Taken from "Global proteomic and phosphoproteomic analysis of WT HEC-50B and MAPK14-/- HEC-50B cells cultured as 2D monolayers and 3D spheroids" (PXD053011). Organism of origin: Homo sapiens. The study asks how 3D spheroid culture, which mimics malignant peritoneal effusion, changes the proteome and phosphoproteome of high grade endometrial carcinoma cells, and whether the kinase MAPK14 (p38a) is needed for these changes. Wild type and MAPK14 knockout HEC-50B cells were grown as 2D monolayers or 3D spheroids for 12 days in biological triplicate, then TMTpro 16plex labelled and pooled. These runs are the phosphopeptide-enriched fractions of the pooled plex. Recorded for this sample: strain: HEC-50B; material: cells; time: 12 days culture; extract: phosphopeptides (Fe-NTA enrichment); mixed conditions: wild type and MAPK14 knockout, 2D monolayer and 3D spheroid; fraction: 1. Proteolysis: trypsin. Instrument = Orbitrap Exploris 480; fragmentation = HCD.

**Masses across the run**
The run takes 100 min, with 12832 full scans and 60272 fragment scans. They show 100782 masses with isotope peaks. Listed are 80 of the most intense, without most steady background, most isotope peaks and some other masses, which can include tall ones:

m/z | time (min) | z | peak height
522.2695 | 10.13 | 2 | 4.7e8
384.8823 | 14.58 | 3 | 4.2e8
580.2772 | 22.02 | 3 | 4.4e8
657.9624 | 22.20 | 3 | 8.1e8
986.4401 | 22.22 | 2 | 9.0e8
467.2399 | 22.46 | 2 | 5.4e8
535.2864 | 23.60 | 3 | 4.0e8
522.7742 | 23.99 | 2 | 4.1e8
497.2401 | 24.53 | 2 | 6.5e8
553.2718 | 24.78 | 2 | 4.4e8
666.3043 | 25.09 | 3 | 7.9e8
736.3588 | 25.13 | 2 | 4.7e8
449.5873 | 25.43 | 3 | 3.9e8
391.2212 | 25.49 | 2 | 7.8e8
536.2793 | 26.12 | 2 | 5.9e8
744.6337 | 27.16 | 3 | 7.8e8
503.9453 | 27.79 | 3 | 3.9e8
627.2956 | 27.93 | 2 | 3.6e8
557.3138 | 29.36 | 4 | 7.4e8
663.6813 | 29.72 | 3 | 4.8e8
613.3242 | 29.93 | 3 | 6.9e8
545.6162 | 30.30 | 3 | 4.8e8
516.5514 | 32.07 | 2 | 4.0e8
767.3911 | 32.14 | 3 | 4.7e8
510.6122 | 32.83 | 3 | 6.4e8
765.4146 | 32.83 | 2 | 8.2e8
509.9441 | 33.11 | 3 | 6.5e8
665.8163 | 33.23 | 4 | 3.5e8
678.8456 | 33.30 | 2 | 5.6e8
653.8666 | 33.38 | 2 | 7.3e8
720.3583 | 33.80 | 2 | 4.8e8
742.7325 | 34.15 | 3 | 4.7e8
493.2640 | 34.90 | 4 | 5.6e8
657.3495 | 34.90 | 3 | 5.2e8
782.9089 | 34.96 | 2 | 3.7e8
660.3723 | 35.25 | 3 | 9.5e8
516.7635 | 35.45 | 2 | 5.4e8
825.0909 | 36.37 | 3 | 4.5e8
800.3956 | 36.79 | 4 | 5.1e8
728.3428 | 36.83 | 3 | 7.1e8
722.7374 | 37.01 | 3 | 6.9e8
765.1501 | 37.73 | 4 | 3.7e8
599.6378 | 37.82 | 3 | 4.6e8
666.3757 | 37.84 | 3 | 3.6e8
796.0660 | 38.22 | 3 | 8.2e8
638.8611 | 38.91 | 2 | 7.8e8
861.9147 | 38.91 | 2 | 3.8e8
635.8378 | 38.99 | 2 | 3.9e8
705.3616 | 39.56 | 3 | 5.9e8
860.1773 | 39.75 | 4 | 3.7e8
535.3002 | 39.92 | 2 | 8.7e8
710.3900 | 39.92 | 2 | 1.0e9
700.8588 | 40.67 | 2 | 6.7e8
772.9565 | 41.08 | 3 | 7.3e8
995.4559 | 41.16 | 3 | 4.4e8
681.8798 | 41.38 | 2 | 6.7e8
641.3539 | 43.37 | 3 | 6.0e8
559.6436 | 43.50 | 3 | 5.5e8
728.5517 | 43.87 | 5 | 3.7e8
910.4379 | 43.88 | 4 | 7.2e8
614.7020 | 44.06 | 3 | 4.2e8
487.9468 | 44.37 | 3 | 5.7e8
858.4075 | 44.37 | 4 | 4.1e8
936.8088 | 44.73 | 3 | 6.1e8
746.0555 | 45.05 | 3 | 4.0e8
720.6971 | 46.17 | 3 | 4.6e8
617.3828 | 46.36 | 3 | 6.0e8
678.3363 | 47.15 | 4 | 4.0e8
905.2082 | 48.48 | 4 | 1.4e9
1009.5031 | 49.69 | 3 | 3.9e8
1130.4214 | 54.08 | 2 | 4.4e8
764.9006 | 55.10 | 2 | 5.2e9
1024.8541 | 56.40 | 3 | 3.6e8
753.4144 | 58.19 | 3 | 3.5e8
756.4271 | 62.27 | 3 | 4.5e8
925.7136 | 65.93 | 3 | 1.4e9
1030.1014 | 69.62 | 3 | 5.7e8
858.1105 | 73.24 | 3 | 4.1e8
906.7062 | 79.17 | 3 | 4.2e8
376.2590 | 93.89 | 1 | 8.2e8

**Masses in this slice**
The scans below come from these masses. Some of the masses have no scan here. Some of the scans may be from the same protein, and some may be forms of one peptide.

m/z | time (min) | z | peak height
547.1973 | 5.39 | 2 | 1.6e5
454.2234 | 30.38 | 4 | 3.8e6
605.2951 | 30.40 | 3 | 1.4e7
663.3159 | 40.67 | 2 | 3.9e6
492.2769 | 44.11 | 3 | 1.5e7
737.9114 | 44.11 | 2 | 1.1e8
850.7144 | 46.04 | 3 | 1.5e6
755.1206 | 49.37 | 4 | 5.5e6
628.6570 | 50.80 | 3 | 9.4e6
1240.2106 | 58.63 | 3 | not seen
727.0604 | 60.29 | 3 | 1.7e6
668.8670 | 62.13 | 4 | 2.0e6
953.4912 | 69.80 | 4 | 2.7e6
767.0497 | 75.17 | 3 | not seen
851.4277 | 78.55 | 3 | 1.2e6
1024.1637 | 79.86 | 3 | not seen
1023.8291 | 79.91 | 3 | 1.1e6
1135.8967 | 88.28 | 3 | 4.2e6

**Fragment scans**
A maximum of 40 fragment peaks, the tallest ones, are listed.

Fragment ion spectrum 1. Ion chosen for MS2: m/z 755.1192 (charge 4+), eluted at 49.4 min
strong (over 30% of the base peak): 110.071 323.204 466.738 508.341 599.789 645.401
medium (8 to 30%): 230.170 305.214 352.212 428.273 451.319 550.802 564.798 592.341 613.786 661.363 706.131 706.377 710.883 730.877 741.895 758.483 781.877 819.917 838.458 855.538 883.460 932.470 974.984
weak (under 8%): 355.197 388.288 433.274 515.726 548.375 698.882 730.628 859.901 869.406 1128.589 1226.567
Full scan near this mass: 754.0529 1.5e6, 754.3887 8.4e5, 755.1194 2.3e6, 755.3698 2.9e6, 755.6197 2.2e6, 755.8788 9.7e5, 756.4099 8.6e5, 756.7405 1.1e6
Assignments:
mz,ion
110.071,imm. H
305.214,cleaved tag
323.204,y3++
352.212,b4++
355.197,int. PGLS
428.273,y5++
433.274,b1
451.319,y1
466.738,b6-H3PO4++
508.341,y2
515.726,b6++
564.798,b8-H3PO4++
592.341,y9++
613.786,b8++
645.401,y3
730.628,precursor-H3PO4++++
730.877,precursor-H3PO4++++ isotope
741.895,b12-H3PO4++
758.483,y4
781.877,b12-H2O++
855.538,y5
932.470,b6-H3PO4
1128.589,b8-H3PO4
1226.567,b8
Assignment: (+304.21)-QGGRC(+57.02)S(+79.97)PVPGLSSS(+79.97)PSGSPLHGK(+304.21) (confidence 50%) or (+304.21)-QGGRC(+57.02)S(+79.97)PVPGLS(+79.97)SSPSGSPLHGK(+304.21) (confidence 35%) or (+304.21)-QGGRC(+57.02)S(+79.97)PVPGLSS(+79.97)SPSGSPLHGK(+304.21) (confidence 10%)
The peaks do not settle the modification site.

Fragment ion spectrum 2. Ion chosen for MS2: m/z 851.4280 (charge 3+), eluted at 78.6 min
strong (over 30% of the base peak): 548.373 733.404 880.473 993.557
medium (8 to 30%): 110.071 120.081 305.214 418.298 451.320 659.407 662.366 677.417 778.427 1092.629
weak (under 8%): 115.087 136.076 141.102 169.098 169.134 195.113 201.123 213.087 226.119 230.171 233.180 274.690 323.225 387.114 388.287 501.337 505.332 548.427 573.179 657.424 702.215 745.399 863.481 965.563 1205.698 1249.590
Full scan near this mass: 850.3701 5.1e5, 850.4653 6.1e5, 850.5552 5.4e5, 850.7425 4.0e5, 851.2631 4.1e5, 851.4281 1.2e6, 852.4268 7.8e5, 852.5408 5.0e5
Assignments:
mz,ion
120.081,imm. F
201.123,int. IS
274.690,y2++
305.214,cleaved tag
418.298,b1
451.320,y1
548.373,y2
659.407,y3-H2O
662.366,b3
677.417,y3
733.404,b4
863.481,y5
880.473,b5
965.563,a6
993.557,b6
1092.629,b7
1205.698,b8
1249.590,y9-H3PO4
Assignment: (+304.21)-LEDAFIVISDS(+79.97)DGEEPK(+304.21) (confidence 55%) or (+304.21)-LEDAFIVIS(+79.97)DSDGEEPK(+304.21) (confidence 40%)
The peaks do not settle the modification site.

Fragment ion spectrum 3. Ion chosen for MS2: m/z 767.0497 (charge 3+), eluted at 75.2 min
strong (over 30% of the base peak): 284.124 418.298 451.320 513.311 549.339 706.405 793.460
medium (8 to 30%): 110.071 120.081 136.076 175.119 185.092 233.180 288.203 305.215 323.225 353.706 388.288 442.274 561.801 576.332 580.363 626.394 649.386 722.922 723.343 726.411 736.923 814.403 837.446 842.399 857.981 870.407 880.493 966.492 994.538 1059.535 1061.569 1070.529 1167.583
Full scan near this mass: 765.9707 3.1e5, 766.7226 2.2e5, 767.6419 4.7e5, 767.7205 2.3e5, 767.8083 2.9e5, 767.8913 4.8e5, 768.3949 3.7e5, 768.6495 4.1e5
Assignments:
mz,ion
120.081,imm. F
305.215,cleaved tag
353.706,y4-H3PO4++
418.298,b1
451.320,y1
549.339,b2
580.363,y2
649.386,y3-H3PO4
706.405,y4-H3PO4
793.460,b4
837.446,y5-H3PO4
880.493,b5
966.492,y6-H3PO4
994.538,b6
Assignment: (+304.21)-LMPFSNQLEMGS(+79.97)EK(+304.21) (confidence 99%)

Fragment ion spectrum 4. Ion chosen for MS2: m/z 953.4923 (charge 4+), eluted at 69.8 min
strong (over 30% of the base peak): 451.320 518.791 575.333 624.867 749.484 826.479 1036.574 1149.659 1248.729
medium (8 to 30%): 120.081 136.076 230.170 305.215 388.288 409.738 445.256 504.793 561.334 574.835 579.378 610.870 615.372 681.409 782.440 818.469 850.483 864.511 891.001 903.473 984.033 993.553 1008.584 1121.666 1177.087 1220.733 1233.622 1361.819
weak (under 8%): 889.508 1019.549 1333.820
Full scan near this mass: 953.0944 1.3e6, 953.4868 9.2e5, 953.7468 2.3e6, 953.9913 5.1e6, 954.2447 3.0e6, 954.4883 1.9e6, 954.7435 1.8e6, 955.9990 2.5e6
Assignments:
mz,ion
120.081,imm. F
305.215,cleaved tag
409.738,b4++
445.256,b5++
451.320,y1
518.791,b6++
575.333,b7++
579.378,y2
624.867,b8++
681.409,b9++
749.484,y4
782.440,b11++
818.469,b4
889.508,b5
1008.584,a6
1019.549,b6-NH3
1036.574,b6
1121.666,a7
1149.659,b7
1220.733,a8
1248.729,b8
1333.820,a9
1361.819,b9
Assignment: (+304.21)-RLEDAFIVISDS(+79.97)DGEEPK(+304.21)EENGLQK(+304.21) (confidence 85%) or something unlisted (confidence 15%)

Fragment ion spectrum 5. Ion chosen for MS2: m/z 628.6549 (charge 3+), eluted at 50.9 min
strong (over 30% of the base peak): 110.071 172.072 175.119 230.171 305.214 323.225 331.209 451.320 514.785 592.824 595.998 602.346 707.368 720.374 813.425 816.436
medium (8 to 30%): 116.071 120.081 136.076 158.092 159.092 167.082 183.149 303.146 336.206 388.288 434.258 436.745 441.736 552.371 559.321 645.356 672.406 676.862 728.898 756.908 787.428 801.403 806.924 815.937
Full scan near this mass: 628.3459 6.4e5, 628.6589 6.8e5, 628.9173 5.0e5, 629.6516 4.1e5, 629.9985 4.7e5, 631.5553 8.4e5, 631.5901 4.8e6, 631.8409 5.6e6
Assignments:
mz,ion
158.092,y1-NH3
175.119,y1
305.214,cleaved tag
331.209,y3
434.258,b1
559.321,y5
592.824,y11++
595.998,precursor-H3PO4+++
602.346,b3-H3PO4
672.406,y6
676.862,y13-H3PO4++
756.908,b12-H3PO4++
787.428,y7
Assignment: (+304.21)-EVS(+79.97)PGSRDILDGVR (confidence 99%)

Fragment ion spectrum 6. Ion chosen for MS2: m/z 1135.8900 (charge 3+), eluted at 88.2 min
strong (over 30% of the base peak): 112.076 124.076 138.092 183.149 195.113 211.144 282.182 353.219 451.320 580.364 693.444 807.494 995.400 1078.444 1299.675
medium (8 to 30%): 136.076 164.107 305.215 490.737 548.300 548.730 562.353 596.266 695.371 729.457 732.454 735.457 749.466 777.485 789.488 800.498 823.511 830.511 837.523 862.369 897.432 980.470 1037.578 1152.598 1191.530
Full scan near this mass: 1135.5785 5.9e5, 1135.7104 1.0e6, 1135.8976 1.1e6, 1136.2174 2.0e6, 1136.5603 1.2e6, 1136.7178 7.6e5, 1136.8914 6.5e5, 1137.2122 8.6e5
Assignments:
mz,ion
183.149,int. PI-CO
211.144,int. PI
282.182,int. PIA
305.215,cleaved tag
353.219,int. PIAA
451.320,y1
548.300,b3-H3PO4
562.353,y2-H2O
580.364,y2
693.444,y3
695.371,b4-H3PO4
789.488,y4-H2O
807.494,y4
862.369,b5-H2O
897.432,b6-H3PO4
995.400,b6
1037.578,y6
1078.444,b7-H2O
1152.598,y7
1191.530,b8-H2O
1299.675,y8
Assignment: (+304.21)-SSS(+79.97)FSDTLEESSPIAAIFDTENLEK(+304.21) (confidence 45%) or (+304.21)-SS(+79.97)SFSDTLEESSPIAAIFDTENLEK(+304.21) (confidence 35%) or (+304.21)-S(+79.97)SSFSDTLEESSPIAAIFDTENLEK(+304.21) (confidence 5%) or something unlisted (confidence 15%)
The peaks do not settle the modification site.

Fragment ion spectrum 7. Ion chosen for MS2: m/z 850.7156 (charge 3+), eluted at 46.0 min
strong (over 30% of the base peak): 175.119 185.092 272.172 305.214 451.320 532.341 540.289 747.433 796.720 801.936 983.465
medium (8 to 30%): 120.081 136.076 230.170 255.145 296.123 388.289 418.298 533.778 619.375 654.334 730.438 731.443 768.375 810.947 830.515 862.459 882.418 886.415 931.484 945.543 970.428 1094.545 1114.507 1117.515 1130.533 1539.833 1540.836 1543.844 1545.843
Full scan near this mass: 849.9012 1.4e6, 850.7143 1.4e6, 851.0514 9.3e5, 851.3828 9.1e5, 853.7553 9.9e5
Assignments:
mz,ion
120.081,imm. F
136.076,imm. Y
175.119,y1
255.145,y2-NH3
272.172,y2
305.214,cleaved tag
418.298,b1
532.341,b2
540.289,y5
619.375,b3
654.334,y6
747.433,b4
768.375,y7
862.459,b5
882.418,y8
931.484,b6-H3PO4
983.465,y9
1094.545,b7-H3PO4
1130.533,y10
Assignment: (+304.21)-LNSQDS(+79.97)YNNFTNNNPGNPR (confidence 99%)

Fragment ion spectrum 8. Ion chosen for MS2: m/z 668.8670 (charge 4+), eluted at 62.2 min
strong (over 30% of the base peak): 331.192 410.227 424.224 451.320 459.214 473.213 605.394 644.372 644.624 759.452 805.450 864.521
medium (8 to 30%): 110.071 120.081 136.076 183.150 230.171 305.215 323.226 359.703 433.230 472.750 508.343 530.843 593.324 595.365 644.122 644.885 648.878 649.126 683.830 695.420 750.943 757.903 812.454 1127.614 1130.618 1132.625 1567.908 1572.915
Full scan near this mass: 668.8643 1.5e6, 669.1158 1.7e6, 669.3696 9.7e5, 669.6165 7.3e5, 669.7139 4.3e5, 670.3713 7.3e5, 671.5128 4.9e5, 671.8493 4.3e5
Assignments:
mz,ion
305.215,cleaved tag
331.192,b3-H3PO4++
359.703,b4-H3PO4++
424.224,b5-H3PO4++
451.320,y1
472.750,b6-H3PO4++
473.213,b5++
508.343,y2
530.843,y7++
593.324,b8-H3PO4++
595.365,y8++
605.394,y3
644.372,precursor-H3PO4++++
644.624,precursor-H3PO4++++ isotope
683.830,b9-H2O++
695.420,y10++
750.943,y11-NH3++
757.903,b11-H3PO4++
759.452,y11++
864.521,y13++
Assignment: (+304.21)-RMS(+79.97)GEPIQTVESIRVPGK(+304.21) (confidence 99%)

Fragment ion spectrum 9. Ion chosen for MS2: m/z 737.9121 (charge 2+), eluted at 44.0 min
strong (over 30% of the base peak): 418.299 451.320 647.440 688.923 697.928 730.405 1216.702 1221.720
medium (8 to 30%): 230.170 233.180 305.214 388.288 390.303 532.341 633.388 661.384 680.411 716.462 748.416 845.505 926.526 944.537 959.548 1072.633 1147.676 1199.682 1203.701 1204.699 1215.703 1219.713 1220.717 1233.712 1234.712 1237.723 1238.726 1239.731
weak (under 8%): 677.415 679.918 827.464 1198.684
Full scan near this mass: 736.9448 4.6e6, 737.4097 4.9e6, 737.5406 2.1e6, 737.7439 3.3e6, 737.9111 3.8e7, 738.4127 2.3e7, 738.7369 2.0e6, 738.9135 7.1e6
Assignments:
mz,ion
305.214,cleaved tag
390.303,a1
418.299,b1
451.320,y1
532.341,b2
633.388,a3
647.440,y3
661.384,b3
688.923,precursor-H3PO4++
716.462,y4-H3PO4
730.405,b4-H3PO4
827.464,b5-H3PO4
845.505,y5-H3PO4
926.526,b6-H3PO4
959.548,y6-H3PO4
Assignment: (+304.21)-LNES(+79.97)PVK(+304.21) (confidence 99%)

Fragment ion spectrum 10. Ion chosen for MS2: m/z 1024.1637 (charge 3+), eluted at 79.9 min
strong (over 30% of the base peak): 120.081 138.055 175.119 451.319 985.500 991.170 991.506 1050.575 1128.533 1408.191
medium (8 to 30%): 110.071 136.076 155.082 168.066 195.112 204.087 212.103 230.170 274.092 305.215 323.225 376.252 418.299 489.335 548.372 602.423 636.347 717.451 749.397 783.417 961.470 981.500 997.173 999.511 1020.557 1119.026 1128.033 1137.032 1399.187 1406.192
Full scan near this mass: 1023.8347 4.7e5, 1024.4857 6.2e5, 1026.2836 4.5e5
Assignments:
mz,ion
120.081,imm. F
155.082,int. PG
175.119,y1
305.215,cleaved tag
376.252,b1
489.335,b2
602.423,b3
636.347,y6
717.451,b4
783.417,y7
961.470,b15-H3PO4++
991.170,precursor-H3PO4+++
991.506,precursor-H3PO4+++ isotope
1020.557,b7
1050.575,y10
1128.033,y21-H3PO4++
1128.533,y21-H3PO4++ isotope
1399.187,b24-H3PO4++
Assignment: (+304.21)-ALLDSSENC(+57.02)DRLSSS(+79.97)PGLFGAFSVR via the M+1 peak (confidence 70%) or (+304.21)-ALLDSSENC(+57.02)DRLSS(+79.97)SPGLFGAFSVR via the M+1 peak (confidence 10%) or (+304.21)-ALLDSSENC(+57.02)DRLS(+79.97)SSPGLFGAFSVR via the M+1 peak (confidence 5%) or something unlisted (confidence 15%)
The peaks do not settle the modification site.

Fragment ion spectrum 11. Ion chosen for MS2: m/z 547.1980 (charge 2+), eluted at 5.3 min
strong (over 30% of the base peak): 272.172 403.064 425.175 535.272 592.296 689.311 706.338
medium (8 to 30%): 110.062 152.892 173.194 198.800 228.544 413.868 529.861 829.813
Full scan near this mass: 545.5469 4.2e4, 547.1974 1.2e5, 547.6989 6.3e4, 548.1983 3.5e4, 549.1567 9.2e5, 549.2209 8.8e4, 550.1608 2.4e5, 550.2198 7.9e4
Assignments:
mz,ion
272.172,y2
535.272,y5-H3PO4
592.296,y6-H3PO4
706.338,y7-H3PO4
Assignment: (+42.01)-SC(+57.02)NGGS(+79.97)HPR (confidence 99%)

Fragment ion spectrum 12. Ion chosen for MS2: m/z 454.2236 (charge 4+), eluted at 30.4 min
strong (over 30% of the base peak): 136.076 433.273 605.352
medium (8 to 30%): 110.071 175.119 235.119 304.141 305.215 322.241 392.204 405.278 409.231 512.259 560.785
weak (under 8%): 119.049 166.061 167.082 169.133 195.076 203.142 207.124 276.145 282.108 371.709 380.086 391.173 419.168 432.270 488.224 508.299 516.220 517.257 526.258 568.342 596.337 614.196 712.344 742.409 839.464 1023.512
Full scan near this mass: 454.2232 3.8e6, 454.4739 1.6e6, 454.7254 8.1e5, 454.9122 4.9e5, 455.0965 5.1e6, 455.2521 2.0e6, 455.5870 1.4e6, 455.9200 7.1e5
Assignments:
mz,ion
110.071,imm. H
136.076,imm. Y
175.119,y1
207.124,int. PH-CO
235.119,int. PH
305.215,cleaved tag
371.709,y6++
380.086,int. PDS(+79.97)
392.204,y3-NH3
405.278,a1
409.231,y3
433.273,b1
508.299,y4
512.259,y9-H3PO4++
560.785,y10-H3PO4++
568.342,a2
596.337,b2
605.352,y5
614.196,int. PDS(+79.97)PH
742.409,y6
839.464,y7
1023.512,y9-H3PO4
Assignment: (+304.21)-QYPDS(+79.97)PHPVPHR (confidence 99%)

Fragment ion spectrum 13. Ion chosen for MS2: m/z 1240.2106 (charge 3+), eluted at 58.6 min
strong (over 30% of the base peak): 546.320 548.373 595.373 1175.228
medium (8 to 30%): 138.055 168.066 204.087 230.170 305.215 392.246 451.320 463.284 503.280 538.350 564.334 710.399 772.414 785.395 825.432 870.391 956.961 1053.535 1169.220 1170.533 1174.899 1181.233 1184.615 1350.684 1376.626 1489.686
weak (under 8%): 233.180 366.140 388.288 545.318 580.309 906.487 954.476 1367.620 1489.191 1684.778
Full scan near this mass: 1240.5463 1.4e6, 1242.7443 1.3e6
Assignments:
mz,ion
305.215,cleaved tag
392.246,b1
451.320,y1
463.284,b2
538.350,y2
546.320,b3-H3PO4
595.373,y3
710.399,y4
772.414,b5-H3PO4
785.395,b12-H3PO4++
825.432,y5
870.391,b5
954.476,y6
956.961,b15-H3PO4++
1053.535,y7
1184.615,b9-H3PO4
1350.684,y10-H3PO4
1489.191,y24-H3PO4++
1489.686,y24-H3PO4++ isotope
Assignment: (+304.21)-SAT(+79.97)PEPVTDNRDVEDMELS(+79.97)DVEDDGSK(+304.21) (confidence 99%)

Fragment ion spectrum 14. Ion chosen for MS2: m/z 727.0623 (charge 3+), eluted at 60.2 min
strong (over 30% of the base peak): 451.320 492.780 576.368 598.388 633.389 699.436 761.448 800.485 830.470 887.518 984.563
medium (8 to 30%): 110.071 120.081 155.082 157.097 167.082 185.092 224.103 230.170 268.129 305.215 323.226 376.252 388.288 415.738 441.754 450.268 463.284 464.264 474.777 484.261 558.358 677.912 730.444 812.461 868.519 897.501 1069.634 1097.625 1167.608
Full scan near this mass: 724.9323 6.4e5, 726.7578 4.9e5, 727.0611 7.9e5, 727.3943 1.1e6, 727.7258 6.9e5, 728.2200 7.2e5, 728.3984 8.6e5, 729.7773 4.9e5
Assignments:
mz,ion
120.081,imm. F
155.082,int. PG
157.097,int. PS-CO
167.082,int. PS-H2O
185.092,int. PS
305.215,cleaved tag
376.252,b1
451.320,y1
463.284,b2
558.358,b3-H2O
576.368,b3
598.388,y2
633.389,b4
699.436,y3
761.448,b5
800.485,y4
830.470,b6-H3PO4
887.518,y5
984.563,y6
1097.625,b9-H3PO4
Assignment: (+304.21)-ASIGQS(+79.97)PGLPSTTFK(+304.21) (confidence 99%)

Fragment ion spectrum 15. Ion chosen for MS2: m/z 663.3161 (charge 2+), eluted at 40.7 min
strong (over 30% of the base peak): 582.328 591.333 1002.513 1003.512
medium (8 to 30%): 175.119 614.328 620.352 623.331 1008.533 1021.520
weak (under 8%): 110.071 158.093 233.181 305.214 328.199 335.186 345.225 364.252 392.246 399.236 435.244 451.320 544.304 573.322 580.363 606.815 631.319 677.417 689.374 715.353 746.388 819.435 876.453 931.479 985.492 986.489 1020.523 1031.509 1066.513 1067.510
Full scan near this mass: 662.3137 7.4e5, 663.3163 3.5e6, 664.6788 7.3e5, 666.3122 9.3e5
Assignments:
mz,ion
158.093,y1-NH3
175.119,y1
305.214,cleaved tag
328.199,y3-NH3
345.225,y3
364.252,a1
392.246,b1
614.328,precursor-H3PO4++
620.352,y5
631.319,precursor-CH4SO++
689.374,y6-H3PO4
Assignment: (+304.21)-SM(+15.99)S(+79.97)FQGIR (confidence 85%) or something unlisted (confidence 15%)

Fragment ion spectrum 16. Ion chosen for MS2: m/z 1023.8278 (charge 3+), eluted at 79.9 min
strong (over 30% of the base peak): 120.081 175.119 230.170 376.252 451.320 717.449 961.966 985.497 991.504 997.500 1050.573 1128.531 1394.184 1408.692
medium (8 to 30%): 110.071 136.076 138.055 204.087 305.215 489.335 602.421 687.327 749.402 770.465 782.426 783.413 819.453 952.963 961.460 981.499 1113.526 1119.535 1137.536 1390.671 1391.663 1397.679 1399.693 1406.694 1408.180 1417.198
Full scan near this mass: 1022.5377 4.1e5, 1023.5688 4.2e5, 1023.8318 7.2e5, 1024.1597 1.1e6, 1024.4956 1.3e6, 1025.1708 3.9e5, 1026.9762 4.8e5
Assignments:
mz,ion
120.081,imm. F
175.119,y1
305.215,cleaved tag
376.252,b1
489.335,b2
602.421,b3
717.449,b4
782.426,y15-NH3++
783.413,y7
961.460,b15-H3PO4++
961.966,b15-H3PO4++ isotope
1050.573,y10
Assignment: (+304.21)-ALLDS(+79.97)SENC(+57.02)DRLSSSPGLFGAFSVR (confidence 55%) or (+304.21)-ALLDSS(+79.97)ENC(+57.02)DRLSSSPGLFGAFSVR (confidence 15%) or (+304.21)-ALLDSSENC(+57.02)DRLSSS(+79.97)PGLFGAFSVR (confidence 10%) or something unlisted (confidence 20%)
The peaks do not settle the modification site.

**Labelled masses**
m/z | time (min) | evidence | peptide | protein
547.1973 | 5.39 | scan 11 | (+42.01)-SC(+57.02)NGGS(+79.97)HPR | DSP
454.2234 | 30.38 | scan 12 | (+304.21)-QYPDS(+79.97)PHPVPHR | RPRD2
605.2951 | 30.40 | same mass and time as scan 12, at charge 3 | (+304.21)-QYPDS(+79.97)PHPVPHR | RPRD2
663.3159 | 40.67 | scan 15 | (+304.21)-SM(+15.99)S(+79.97)FQGIR | DSP
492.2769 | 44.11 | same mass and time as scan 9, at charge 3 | (+304.21)-LNES(+79.97)PVK(+304.21) | UIMC1
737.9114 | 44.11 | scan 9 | (+304.21)-LNES(+79.97)PVK(+304.21) | UIMC1
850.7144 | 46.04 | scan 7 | (+304.21)-LNSQDS(+79.97)YNNFTNNNPGNPR | BCAS3
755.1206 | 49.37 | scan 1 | (+304.21)-QGGRC(+57.02)S(+79.97)PVPGLSSS(+79.97)PSGSPLHGK(+304.21) (site uncertain) | BCAS3
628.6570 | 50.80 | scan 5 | (+304.21)-EVS(+79.97)PGSRDILDGVR | UIMC1
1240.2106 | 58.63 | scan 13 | (+304.21)-SAT(+79.97)PEPVTDNRDVEDMELS(+79.97)DVEDDGSK(+304.21) | RPRD2
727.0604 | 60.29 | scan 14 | (+304.21)-ASIGQS(+79.97)PGLPSTTFK(+304.21) | RPRD2
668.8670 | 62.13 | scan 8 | (+304.21)-RMS(+79.97)GEPIQTVESIRVPGK(+304.21) | RPRD2
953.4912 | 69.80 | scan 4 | (+304.21)-RLEDAFIVISDS(+79.97)DGEEPK(+304.21)EENGLQK(+304.21) | UIMC1
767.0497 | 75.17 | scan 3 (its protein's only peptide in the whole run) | (+304.21)-LMPFSNQLEMGS(+79.97)EK(+304.21) | LZTS1 (rests on one peptide)
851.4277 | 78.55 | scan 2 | (+304.21)-LEDAFIVISDS(+79.97)DGEEPK(+304.21) (site uncertain) | UIMC1
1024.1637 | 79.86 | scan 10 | (+304.21)-ALLDSSENC(+57.02)DRLSSS(+79.97)PGLFGAFSVR via the M+1 peak (site uncertain) | RPRD2
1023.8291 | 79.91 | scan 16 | (+304.21)-ALLDS(+79.97)SENC(+57.02)DRLSSSPGLFGAFSVR (site uncertain) | RPRD2
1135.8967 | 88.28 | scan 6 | (+304.21)-SSS(+79.97)FSDTLEESSPIAAIFDTENLEK(+304.21) (site uncertain) | DSP

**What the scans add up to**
- Scans 1 and 7: 2 peptides of BCAS3 microtubule associated cell migration factor (BCAS3, Q9H6U6). These scans cover residues 475-516 of its 928 residues.
- Scans 2, 4, 5 and 9: 4 peptides of BRCA1-A complex subunit RAP80 (UIMC1, Q96RL1). These scans cover residues 35-59, 461-474 and 674-680 of its 719 residues.
- Scans 6, 11 and 15: 3 peptides of Desmoplakin (DSP, P15924). These scans cover residues 2-10, 2207-2214 and 2606-2630 of its 2871 residues.
- Scans 8, 10, 12, 13, 14 and 16: 5 peptides of Regulation of nuclear pre-mRNA domain-containing protein 2 (RPRD2, Q5VT52). These scans cover residues 356-382, 609-623, 895-919, 961-972 and 1097-1114 of its 1461 residues.